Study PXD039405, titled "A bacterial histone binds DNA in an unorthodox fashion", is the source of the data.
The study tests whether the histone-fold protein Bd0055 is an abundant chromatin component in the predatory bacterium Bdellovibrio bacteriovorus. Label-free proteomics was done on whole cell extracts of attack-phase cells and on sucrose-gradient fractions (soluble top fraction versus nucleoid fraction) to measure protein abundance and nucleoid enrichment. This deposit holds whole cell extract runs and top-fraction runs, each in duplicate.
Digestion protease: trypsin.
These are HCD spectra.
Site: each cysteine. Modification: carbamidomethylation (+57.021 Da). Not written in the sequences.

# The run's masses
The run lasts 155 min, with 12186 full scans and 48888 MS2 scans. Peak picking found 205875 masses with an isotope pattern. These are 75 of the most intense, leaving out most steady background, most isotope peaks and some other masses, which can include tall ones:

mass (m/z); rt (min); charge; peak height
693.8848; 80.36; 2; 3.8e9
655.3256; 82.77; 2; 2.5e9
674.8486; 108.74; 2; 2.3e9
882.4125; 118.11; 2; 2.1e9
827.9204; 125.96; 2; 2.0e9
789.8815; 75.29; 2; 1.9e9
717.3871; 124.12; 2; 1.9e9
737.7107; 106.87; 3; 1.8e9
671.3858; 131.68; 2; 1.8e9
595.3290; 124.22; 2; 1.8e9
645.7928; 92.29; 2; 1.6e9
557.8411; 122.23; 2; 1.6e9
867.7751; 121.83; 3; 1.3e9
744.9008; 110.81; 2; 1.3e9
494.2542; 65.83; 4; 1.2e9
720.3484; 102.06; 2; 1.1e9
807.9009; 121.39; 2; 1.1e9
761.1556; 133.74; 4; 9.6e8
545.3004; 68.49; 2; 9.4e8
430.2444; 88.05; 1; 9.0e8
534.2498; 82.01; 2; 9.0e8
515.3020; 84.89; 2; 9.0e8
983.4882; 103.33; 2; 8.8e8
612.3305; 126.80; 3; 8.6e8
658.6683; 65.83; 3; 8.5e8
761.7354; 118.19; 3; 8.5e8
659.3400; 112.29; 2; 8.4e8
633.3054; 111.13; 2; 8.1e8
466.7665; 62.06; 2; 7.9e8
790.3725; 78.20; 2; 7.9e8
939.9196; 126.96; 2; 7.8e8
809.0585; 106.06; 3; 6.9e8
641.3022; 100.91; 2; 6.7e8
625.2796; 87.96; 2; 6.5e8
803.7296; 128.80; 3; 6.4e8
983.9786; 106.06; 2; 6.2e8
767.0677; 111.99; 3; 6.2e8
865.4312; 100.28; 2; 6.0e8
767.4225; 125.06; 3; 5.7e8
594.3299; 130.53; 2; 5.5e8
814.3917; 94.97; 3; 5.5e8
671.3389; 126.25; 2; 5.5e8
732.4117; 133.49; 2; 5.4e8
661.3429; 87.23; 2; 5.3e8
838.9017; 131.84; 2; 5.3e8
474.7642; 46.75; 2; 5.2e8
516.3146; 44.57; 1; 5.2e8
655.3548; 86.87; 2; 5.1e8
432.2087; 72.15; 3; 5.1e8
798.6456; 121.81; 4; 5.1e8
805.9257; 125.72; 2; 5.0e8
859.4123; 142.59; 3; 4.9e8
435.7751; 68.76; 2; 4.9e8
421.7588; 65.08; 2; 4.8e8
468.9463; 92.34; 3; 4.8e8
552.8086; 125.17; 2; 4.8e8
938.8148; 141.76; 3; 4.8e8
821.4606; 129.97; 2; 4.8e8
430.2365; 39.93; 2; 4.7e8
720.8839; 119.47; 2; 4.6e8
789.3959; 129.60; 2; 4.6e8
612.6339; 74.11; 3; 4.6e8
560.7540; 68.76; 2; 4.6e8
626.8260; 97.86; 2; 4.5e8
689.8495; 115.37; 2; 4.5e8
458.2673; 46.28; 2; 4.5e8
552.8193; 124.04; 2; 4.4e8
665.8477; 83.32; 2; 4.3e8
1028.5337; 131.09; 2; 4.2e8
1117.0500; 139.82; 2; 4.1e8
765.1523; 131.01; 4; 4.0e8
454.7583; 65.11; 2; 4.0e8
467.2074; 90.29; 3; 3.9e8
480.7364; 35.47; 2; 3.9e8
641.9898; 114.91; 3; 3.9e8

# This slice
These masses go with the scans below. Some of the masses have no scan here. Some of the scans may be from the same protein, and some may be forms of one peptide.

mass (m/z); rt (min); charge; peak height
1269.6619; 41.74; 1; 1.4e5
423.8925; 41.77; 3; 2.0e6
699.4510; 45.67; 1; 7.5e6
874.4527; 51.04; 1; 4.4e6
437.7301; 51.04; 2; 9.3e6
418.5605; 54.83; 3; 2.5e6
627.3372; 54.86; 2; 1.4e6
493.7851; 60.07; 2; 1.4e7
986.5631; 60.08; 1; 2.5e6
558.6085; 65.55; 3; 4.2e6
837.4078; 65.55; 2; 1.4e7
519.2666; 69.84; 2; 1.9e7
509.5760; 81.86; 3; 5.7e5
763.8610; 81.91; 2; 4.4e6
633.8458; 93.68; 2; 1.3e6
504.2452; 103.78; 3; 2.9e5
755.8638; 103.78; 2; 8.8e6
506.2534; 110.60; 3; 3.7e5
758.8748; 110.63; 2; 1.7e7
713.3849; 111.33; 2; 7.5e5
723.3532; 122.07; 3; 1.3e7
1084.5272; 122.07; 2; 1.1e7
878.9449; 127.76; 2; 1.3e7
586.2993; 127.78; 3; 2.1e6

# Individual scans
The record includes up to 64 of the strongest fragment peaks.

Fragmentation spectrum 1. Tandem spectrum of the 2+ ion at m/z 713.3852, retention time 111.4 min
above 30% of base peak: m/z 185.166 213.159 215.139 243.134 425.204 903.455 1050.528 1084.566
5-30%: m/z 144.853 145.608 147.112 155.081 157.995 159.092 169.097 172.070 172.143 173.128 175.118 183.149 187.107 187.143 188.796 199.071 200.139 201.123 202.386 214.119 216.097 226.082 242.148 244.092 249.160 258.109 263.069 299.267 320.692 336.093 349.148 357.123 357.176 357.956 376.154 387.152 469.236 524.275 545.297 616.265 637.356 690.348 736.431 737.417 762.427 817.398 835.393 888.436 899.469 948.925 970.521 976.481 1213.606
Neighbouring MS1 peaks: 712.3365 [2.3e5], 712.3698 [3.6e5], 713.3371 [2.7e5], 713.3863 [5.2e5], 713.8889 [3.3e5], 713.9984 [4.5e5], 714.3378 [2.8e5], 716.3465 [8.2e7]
Best hit: VLENAYVLVYDK
Probability correct: 99%
Could also be: none found
Protein: Chaperonin GroEL (groEL, Q6MRI1)
Annotation:
185.17	a2
1084.57	y9
213.16	b2
425.20	y3
637.36	y5
147.11	y1
1213.61	y10
690.35	b6
736.43	y6
970.52	y8
524.28	y4
349.15	int(NAY)
357.18	int(LEN)

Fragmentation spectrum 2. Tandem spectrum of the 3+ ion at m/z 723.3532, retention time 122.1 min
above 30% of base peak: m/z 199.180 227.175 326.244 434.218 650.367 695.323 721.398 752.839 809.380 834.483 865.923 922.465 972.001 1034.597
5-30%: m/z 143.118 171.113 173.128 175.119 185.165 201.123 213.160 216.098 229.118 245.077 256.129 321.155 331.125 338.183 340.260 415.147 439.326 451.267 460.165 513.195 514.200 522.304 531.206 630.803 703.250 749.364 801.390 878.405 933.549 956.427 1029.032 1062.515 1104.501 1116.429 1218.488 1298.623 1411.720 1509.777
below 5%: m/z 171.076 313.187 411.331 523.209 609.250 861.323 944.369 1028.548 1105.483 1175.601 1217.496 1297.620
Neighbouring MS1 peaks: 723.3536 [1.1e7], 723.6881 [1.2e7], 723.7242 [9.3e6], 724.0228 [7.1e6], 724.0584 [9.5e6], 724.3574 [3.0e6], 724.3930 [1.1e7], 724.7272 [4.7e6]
Best hit: TNDEAGDGTTTATVLAQAIYR
Probability correct: 99%
Could also be: none found
Protein: Chaperonin GroEL (groEL, Q6MRI1)
Annotation:
834.48	y7
721.40	y6
1034.60	y9
650.37	y5
933.55	y8
175.12	y1
522.30	y4
338.18	y2
331.13	b3
216.10	b2
451.27	y3
460.17	b4
531.21	b5
703.25	b7
321.16	y2-17
513.20	b5-18
1218.49	b13-17
1217.50	b13-18
861.32	b9
944.37	b10-18
313.19	int(LAQ)
Apparently also in the isolation window: LIVLLIDERPEEVTDMQR (3+, m/z 723.73): b2 227.18, b3 326.24, y3 434.22, b4 439.33, y6 749.36, y7 878.41, y9 1104.50

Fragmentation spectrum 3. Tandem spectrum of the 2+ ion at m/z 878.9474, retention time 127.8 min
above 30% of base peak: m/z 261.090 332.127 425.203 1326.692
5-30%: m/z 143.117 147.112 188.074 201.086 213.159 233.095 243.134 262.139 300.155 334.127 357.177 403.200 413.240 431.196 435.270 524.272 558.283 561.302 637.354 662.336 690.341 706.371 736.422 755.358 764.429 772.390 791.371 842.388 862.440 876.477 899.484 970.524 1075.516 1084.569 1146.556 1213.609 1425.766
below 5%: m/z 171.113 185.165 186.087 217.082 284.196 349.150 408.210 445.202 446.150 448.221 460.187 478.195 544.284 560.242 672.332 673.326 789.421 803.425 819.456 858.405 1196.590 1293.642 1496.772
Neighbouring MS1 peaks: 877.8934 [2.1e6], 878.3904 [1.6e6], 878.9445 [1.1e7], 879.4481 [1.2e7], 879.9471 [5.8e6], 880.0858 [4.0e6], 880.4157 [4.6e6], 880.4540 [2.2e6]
Relative to scan 1, this peptide measures about 331.12 Da heavier. Recurring here: scan 1's y1, y3, y4, y5, y6, y8, y9 and y10. Moved by the same mass: scan 1's b2 to 544.28 (b5 here).
Best hit: MEAVLENAYVLVYDK
Probability correct: 99%
Could also be: none found
Protein: Chaperonin GroEL (groEL, Q6MRI1)
Annotation:
332.13	b3
261.09	b2
425.20	y3
1326.69	y11
637.35	y5
233.10	a2
1213.61	y10
524.27	y4
1084.57	y9
899.48	y7
403.20	a4
431.20	b4
736.42	y6
262.14	y2
147.11	y1
300.16	int(EAV)
970.52	y8
201.09	int(EA)
1425.77	y12
143.12	int(AV-28)
213.16	int(VL)
413.24	int(EAVL)
357.18	int(LEN)
243.13	int(LE)
185.17	int(VL-28)
448.22	int(NAYV)
171.11	int(AV)
284.20	int(AVL)
1196.59	y10-17
858.41	b8
186.09	int(NA)
349.15	int(NAY)
673.33	b6
478.20	int(ENAY)
544.28	b5

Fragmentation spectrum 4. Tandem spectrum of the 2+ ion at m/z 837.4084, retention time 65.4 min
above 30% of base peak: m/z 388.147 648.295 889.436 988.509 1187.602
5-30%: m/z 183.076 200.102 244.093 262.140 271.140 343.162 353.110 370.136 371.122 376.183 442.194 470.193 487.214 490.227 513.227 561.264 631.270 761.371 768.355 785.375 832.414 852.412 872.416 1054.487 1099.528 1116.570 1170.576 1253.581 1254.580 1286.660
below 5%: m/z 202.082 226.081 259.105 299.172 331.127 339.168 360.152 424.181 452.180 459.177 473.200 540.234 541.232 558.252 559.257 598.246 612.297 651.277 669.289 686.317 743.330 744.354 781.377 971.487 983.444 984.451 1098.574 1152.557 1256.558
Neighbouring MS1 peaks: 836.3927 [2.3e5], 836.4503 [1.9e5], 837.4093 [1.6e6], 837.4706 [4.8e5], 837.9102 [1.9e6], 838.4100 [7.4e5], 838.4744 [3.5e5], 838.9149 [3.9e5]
Best hit: GSNEVAQVGAISANNDK
Probability correct: 99%
Could also be: none found
Protein: Chaperonin GroEL (groEL, Q6MRI1)
Annotation:
889.44	y9
1187.60	y12
648.30	y6
988.51	y10
388.15	b4
244.09	int(NE)
1116.57	y11
561.26	y5
487.21	b5
1099.53	y11-17
490.23	y4
200.10	int(AQ)
1286.66	y13
832.41	y8
761.37	y7
370.14	b4-18
470.19	b5-17
371.12	b4-17
376.18	y3
343.16	int(NEV)
872.42	y9-17
768.36	b8-17
631.27	y6-17
1170.58	y12-17
785.38	b8
262.14	y2
541.23	b6-17
331.13	int(SNE)
259.11	b3
686.32	b7
226.08	int(NE-18)
360.15	a4
744.35	y7-17
299.17	int(VAQ)
540.23	b6-18
669.29	b7-17
473.20	y4-17
971.49	y10-17
202.08	int(SN)
558.25	b6

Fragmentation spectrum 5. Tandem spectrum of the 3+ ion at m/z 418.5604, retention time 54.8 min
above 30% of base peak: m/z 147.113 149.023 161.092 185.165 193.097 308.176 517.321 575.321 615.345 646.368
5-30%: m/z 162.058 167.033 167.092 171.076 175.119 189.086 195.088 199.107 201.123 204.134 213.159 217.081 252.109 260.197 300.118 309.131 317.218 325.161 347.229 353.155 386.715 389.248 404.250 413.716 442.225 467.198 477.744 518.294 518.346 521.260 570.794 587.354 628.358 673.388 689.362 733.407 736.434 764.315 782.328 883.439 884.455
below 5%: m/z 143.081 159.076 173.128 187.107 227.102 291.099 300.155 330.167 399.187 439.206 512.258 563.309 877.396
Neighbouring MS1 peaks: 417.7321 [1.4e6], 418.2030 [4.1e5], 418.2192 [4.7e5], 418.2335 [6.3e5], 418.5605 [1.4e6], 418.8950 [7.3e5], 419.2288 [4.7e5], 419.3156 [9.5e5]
Best hit: LVSAGHNPMSIK
Probability correct: 99%
Could also be: none found
Protein: Chaperonin GroEL (groEL, Q6MRI1)
Annotation:
185.17	a2
575.32	y5
147.11	y1
521.26	y10(2+)
689.36	y6
442.23	y8(2+)
213.16	b2
413.72	y7(2+)
883.44	y8
347.23	y3
353.16	int(SAGH)
260.20	y2
309.13	int(GHN)
477.74	y9(2+)
570.79	y11(2+)
512.26	y10-18(2+)

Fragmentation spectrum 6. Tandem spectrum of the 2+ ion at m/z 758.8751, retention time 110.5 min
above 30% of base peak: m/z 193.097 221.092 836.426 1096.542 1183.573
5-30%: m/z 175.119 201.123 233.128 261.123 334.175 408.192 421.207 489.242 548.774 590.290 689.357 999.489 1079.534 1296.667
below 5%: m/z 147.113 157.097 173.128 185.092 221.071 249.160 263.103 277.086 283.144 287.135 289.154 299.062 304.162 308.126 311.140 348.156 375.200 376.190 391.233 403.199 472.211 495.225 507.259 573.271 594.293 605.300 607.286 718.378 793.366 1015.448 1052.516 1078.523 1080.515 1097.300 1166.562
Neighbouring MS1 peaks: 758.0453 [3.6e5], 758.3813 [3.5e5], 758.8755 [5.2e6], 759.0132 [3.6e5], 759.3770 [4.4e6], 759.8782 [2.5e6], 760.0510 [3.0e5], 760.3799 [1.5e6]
Best hit: GYLSPYFVTNAER
Probability correct: 99%
Could also be: none found
Protein: Chaperonin GroEL (groEL, Q6MRI1)
Annotation:
1096.54	y9
1183.57	y10
836.43	y7
193.10	a2
221.09	b2
999.49	y8
689.36	y6
590.29	y5
233.13	int(PY-28)
334.18	b3
201.12	int(LS)
261.12	int(PY)
548.77	y9(2+)
175.12	y1
408.19	int(PYF)
421.21	b4
1296.67	y11
489.24	y4
375.20	y3
403.20	b4-18
185.09	int(SP)
348.16	int(SPY)
173.13	int(LS-28)
157.10	int(SP-28)
472.21	y4-17
1078.52	y9-18
311.14	int(YF)
283.14	int(YF-28)
507.26	int(PYFV)
304.16	y2
287.14	y2-17
495.23	int(SPYF)

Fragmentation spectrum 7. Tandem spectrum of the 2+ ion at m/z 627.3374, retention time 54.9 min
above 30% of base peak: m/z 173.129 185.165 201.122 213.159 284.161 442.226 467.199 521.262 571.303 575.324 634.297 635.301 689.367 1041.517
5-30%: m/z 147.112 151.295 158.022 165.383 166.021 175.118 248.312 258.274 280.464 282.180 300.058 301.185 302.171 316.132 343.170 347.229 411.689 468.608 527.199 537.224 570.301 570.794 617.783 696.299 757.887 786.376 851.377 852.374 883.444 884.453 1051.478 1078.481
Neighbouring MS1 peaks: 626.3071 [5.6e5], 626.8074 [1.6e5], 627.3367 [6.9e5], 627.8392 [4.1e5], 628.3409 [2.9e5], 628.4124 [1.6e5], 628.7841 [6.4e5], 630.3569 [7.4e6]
The same neutral mass as scan 5, in a different charge state and at about the same time. The peaks in common include that scan's y1, y3, y5, y6, y8, y8(2+), y10(2+) and y11(2+).
Best hit: LVSAGHNPMSIK
Probability correct: 99%
Could also be: none found
Protein: Chaperonin GroEL (groEL, Q6MRI1)
Annotation:
185.17	a2
1041.52	y10
575.32	y5
173.13	int(SI-28)
521.26	y10(2+)
201.12	int(SI)
213.16	b2
442.23	y8(2+)
689.37	y6
147.11	y1
884.45	y8 isotope
570.79	y11(2+)
883.44	y8
347.23	y3
316.13	int(PMS)
282.18	b3-18

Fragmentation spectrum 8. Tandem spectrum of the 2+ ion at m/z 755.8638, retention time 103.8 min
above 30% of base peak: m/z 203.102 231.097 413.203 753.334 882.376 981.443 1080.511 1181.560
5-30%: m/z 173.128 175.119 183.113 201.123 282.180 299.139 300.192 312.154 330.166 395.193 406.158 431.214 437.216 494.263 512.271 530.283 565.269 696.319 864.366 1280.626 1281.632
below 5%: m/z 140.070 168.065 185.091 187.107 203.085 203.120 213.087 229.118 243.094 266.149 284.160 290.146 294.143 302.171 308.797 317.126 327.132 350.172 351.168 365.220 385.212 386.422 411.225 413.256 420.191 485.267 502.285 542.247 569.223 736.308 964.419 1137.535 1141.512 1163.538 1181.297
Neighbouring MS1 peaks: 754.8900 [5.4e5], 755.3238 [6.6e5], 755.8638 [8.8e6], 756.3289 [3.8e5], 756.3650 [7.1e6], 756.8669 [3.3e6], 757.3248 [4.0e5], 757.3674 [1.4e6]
Best hit: TEVTVVEGMQFDR
Probability correct: 99%
Could also be: none found
Protein: Chaperonin GroEL (groEL, Q6MRI1)
Annotation:
981.44	y8
231.10	b2
753.33	y6
882.38	y7
1181.56	y10
413.20	b4-18
1080.51	y9
203.10	a2
175.12	y1
330.17	b3
1281.63	y11 isotope
1280.63	y11
431.21	b4
201.12	int(VT)
512.27	b5-18
312.15	b3-18
282.18	int(VTV-18)
565.27	y4
173.13	int(VT-28)
864.37	y7-18
183.11	int(VT-18)
696.32	y5
437.22	y3
530.28	b5
300.19	int(VTV)
290.15	y2
229.12	int(EV)
736.31	y6-17
213.09	b2-18
502.29	a5
964.42	y8-17
317.13	int(GMQ)
420.19	y3-17
302.17	a3

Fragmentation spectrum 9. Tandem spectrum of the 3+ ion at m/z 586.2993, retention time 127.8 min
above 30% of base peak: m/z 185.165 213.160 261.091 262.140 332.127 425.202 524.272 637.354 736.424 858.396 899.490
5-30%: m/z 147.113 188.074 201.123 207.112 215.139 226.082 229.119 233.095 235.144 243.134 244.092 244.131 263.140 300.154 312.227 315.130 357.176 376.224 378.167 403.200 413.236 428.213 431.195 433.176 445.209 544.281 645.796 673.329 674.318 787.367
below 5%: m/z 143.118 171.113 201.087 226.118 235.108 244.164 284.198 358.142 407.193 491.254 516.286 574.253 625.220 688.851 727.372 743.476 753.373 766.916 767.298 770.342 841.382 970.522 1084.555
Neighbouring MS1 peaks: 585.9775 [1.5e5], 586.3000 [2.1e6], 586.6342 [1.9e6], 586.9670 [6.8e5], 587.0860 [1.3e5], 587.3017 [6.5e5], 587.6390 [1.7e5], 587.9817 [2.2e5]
The same neutral mass as scan 3, in a different charge state and at about the same time. Shared peaks include scan 3's y1, y2, y3, y4, y5, y6, y7 and y8.
Best hit: MEAVLENAYVLVYDK
Probability correct: 99%
Could also be: none found
Protein: Chaperonin GroEL (groEL, Q6MRI1)
Annotation:
425.20	y3
637.35	y5
736.42	y6
524.27	y4
262.14	y2
332.13	b3
213.16	int(VL)
899.49	y7
858.40	b8
185.17	int(VL-28)
261.09	b2
431.20	b4
235.14	int(YV-28)
147.11	y1
263.14	int(YV)
233.10	a2
376.22	int(YVL)
544.28	b5
243.13	int(LE)
787.37	b7
403.20	a4
226.08	int(EN-18)
428.21	int(LENA)
357.18	int(LEN)
300.15	int(EAV)
378.17	int(VYD)
413.24	int(EAVL)
312.23	int(VLV)
244.13	y2-18
244.09	int(EN)
215.14	int(LE-28)
315.13	int(ENA)
207.11	int(AY-28)
235.11	int(AY)
201.09	int(EA)
970.52	y8
516.29	a5
770.34	b7-17
407.19	y3-18
171.11	int(AV)
841.38	b8-17
284.20	int(AVL)
143.12	int(AV-28)

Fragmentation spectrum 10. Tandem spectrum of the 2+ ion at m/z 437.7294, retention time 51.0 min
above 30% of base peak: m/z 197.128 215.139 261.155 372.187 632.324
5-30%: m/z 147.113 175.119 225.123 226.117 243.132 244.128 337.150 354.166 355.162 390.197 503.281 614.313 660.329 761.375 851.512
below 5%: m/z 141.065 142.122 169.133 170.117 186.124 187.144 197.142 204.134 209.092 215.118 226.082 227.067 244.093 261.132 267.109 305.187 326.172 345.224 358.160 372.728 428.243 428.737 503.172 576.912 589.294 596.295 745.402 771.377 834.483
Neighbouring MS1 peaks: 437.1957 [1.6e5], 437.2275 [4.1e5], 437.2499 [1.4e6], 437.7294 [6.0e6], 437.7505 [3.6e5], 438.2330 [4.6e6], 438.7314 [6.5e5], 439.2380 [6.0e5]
Best hit: EIELENK
Probability correct: 99%
Could also be: none found
Protein: Chaperonin GroEL (groEL, Q6MRI1)
Annotation:
215.14	a2
261.16	y2
372.19	y3-18
632.32	y5
503.28	y4
225.12	b2-18
390.20	y3
354.17	b3-18
244.13	y2-17
243.13	b2
147.11	y1
244.09	int(EN)
226.08	int(EN-18)
596.30	b5-18
745.40	y6

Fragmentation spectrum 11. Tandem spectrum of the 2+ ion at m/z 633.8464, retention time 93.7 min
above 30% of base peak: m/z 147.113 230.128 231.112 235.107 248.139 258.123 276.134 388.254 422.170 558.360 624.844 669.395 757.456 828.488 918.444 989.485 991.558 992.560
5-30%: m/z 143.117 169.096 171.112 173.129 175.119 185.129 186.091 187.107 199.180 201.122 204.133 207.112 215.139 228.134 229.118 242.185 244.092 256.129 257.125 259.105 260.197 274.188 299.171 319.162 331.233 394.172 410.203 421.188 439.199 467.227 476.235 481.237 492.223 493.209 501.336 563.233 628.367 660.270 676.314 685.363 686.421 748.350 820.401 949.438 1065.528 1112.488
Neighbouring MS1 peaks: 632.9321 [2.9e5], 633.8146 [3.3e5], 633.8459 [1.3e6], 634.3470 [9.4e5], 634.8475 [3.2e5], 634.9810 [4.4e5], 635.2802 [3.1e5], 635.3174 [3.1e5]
Best hit: QFYAAQGIGALK
Probability correct: 99%
Could also be: none found
Protein: Transcriptional regulator (Bd1706, Q6MMD0)
Annotation:
558.36	y6
422.17	b3-17
992.56	y10 isotope
388.25	y4
757.46	y8
828.49	y9
248.14	a2
991.56	y10
624.84	p-18(2+)
147.11	y1
258.12	b2-18
989.49	b10-18
669.40	y7-17
235.11	int(YA)
276.13	b2
918.44	b9-18
493.21	b4-17
748.35	b7-18
686.42	y7
228.13	int(GIG)
260.20	y2
331.23	y3
439.20	b3
299.17	int(QGI)
207.11	int(YA-28)
259.11	b2-17
492.22	b4-18
171.11	int(GI)
257.13	int(AQG)
421.19	b3-18
143.12	int(GI-28)
185.13	int(AL)
501.34	y5
242.19	y2-18

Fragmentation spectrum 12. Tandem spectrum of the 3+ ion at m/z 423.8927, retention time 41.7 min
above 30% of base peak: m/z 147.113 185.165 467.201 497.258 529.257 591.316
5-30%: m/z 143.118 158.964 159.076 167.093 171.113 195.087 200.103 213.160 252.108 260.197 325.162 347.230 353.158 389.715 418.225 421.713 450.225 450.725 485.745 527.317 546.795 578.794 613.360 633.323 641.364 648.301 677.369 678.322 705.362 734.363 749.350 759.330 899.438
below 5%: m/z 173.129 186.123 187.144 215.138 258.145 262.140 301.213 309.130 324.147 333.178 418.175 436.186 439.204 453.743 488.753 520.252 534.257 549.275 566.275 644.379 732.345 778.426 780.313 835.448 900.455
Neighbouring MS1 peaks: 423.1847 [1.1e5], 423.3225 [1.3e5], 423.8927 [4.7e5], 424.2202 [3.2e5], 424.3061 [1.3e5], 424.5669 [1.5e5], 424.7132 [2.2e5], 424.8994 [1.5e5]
Relative to scan 7, this peptide measures about 16.00 Da heavier. Shared peaks include that scan's b2, y1 and y3. Moved by the same mass, divided by the ion's charge: scan 7's y5 to 591.32, y6 to 705.36, y8 to 899.44, y8(2+) to 450.23, y10(2+) to 529.26.
Best hit: LVSAGHNPM(+15.99)SIK
Probability correct: 99%
Could also be: none found
Protein: Chaperonin GroEL (groEL, Q6MRI1)
Annotation:
185.17	a2
529.26	y10(2+)
497.26	y10-64(2+)
147.11	y1
591.32	y5
527.32	y5-64
641.36	y6-64
705.36	y6
213.16	b2
353.16	int(SAGH)
421.71	y7(2+)
450.73	y8(2+) isotope
347.23	y3
450.23	y8(2+)
578.79	y11(2+)
195.09	int(GH)
167.09	int(GH-28)
159.08	int(SA)
389.72	y7-64(2+)
418.23	y8-64(2+)
485.75	y9(2+)
899.44	y8
260.20	y2
546.80	y11-64(2+)
252.11	int(HN)
309.13	int(GHN)
835.45	y8-64
520.25	y10-18(2+)
453.74	y9-64(2+)
778.43	y7-64
258.15	int(VSA)

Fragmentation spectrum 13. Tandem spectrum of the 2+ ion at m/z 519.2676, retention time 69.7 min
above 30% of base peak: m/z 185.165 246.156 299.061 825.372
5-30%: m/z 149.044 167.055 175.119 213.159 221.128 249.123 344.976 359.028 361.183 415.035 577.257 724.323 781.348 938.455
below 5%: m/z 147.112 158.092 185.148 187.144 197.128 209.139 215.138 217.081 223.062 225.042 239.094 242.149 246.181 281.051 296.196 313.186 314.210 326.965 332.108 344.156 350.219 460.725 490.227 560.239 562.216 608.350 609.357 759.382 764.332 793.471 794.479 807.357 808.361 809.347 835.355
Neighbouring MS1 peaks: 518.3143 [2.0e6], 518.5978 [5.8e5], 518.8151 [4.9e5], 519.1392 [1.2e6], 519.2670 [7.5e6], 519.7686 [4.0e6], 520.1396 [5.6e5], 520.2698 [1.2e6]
Best hit: VITFSEDAR
Probability correct: 50%
Could also be: VLTFSEDAR (50%)
The I/L forms fit the peaks equally well.
Protein: Chaperonin GroEL (groEL, Q6MRI1)
Annotation, taking the likeliest candidate:
825.37	y7
185.17	a2
246.16	y2
577.26	y5
724.32	y6
213.16	b2
221.13	int(TF-28)
175.12	y1
938.46	y8
249.12	int(TF)
361.18	y3
490.23	y4
296.20	b3-18
807.36	y7-18
215.14	int(IT)
332.11	int(SED)
314.21	b3
158.09	y1-17
217.08	int(SE)
460.73	y8-18(2+)
197.13	int(IT-18)
344.16	y3-17
187.14	int(IT-28)

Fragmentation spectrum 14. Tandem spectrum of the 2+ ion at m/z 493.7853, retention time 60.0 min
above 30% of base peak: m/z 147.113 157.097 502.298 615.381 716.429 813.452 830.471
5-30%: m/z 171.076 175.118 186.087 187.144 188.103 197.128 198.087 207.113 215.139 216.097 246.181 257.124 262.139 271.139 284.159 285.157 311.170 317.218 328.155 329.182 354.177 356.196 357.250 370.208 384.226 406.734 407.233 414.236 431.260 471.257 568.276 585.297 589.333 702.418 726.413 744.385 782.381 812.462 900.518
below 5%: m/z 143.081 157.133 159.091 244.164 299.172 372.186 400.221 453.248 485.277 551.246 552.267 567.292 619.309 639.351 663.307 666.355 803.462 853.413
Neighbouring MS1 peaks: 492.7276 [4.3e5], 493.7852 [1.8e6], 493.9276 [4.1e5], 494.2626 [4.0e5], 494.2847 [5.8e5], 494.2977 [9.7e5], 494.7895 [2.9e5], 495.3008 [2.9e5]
Best hit: GVNTLANAVK
Probability correct: 99%
Could also be: none found
Protein: Chaperonin GroEL (groEL, Q6MRI1)
Annotation:
502.30	y5
830.47	y8
615.38	y6
157.10	b2
813.45	y8-17
147.11	y1
716.43	y7
257.12	int(ANA)
431.26	y4
812.46	y8-18
216.10	int(NT)
188.10	int(NT-28)
197.13	int(TL-18)
246.18	y2
198.09	int(NT-18)
406.73	y8-18(2+)
186.09	int(AN)
271.14	b3
317.22	y3
215.14	int(TL)
311.17	int(NTL-18)
370.21	int(LANA)
285.16	int(NAV)
329.18	int(NTL)
354.18	b4-18
187.14	int(TL-28)
414.24	y4-17
400.22	int(NTLA)
372.19	b4
299.17	int(LAN)

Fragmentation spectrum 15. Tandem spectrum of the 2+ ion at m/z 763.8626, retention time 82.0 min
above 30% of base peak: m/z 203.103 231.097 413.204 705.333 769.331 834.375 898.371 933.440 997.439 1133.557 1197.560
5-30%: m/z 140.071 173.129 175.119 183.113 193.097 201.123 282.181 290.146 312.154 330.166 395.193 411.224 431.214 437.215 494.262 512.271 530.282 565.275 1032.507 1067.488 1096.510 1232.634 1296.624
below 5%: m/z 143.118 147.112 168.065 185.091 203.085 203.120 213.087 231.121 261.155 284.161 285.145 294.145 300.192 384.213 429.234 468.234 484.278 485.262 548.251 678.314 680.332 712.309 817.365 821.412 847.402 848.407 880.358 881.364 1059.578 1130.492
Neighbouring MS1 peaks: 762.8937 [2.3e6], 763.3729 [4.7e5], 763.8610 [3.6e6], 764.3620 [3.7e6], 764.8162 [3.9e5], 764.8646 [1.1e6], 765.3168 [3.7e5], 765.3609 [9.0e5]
Against scan 8, the neutral mass is about 16.00 Da heavier. Shared peaks include scan 8's b2, b3, b4, b5, y1, y2, y3 and y4. Shifted by that mass: scan 8's y5 to 712.31, y6 to 769.33, y7 to 898.37, y8 to 997.44, y9 to 1096.51.
Best hit: TEVTVVEGM(+15.99)QFDR
Probability correct: 99%
Could also be: none found
Protein: Chaperonin GroEL (groEL, Q6MRI1)
Annotation:
231.10	b2
997.44	y8
933.44	y8-64
413.20	b4-18
203.10	a2
834.38	y7-64
898.37	y7
1133.56	y10-64
769.33	y6
705.33	y6-64
1197.56	y10
1032.51	y9-64
175.12	y1
201.12	int(VT)
330.17	b3
1096.51	y9
431.21	b4
512.27	b5-18
1232.63	y11-64
312.15	b3-18
183.11	int(VT-18)
282.18	int(VTV-18)
173.13	int(VT-28)
1296.62	y11
530.28	b5
437.22	y3
290.15	y2
565.28	y4
712.31	y5
881.36	y7-18 isotope
880.36	y7-18
300.19	int(VTV)
213.09	b2-18
429.23	int(EVTV)
548.25	y4-17

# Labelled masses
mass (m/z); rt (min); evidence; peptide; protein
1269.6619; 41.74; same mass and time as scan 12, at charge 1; LVSAGHNPM(+15.99)SIK; groEL
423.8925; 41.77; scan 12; LVSAGHNPM(+15.99)SIK; groEL
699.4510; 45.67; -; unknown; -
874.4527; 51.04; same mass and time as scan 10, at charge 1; EIELENK; groEL
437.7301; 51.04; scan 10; EIELENK; groEL
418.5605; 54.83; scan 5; LVSAGHNPMSIK; groEL
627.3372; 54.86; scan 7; LVSAGHNPMSIK; groEL
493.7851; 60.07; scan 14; GVNTLANAVK; groEL
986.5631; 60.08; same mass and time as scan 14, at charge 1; GVNTLANAVK; groEL
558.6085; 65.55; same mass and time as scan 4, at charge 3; GSNEVAQVGAISANNDK; groEL
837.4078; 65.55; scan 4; GSNEVAQVGAISANNDK; groEL
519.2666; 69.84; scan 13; VITFSEDAR (I or L uncertain); groEL
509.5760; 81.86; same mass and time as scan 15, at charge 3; TEVTVVEGM(+15.99)QFDR; groEL
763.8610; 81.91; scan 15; TEVTVVEGM(+15.99)QFDR; groEL
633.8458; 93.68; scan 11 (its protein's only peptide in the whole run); QFYAAQGIGALK; Transcriptional regulator (Q6MMD0) (rests on one peptide)
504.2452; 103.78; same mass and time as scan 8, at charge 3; TEVTVVEGMQFDR; groEL
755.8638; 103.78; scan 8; TEVTVVEGMQFDR; groEL
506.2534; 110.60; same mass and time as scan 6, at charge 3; GYLSPYFVTNAER; groEL
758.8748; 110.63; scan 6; GYLSPYFVTNAER; groEL
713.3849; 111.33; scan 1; VLENAYVLVYDK; groEL
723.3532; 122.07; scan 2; TNDEAGDGTTTATVLAQAIYR; groEL
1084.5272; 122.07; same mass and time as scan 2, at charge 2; TNDEAGDGTTTATVLAQAIYR; groEL
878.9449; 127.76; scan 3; MEAVLENAYVLVYDK; groEL
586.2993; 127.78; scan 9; MEAVLENAYVLVYDK; groEL

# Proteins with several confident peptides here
- Scans 1, 2, 3, 4, 5, 6, 7, 8, 9, 10, 12, 13, 14 and 15: 10 peptides of Chaperonin GroEL (groEL, Q6MRI1). These scans cover residues 4-12, 18-27, 58-64, 80-100, 105-116, 139-155 and 184-224 of its 546 residues.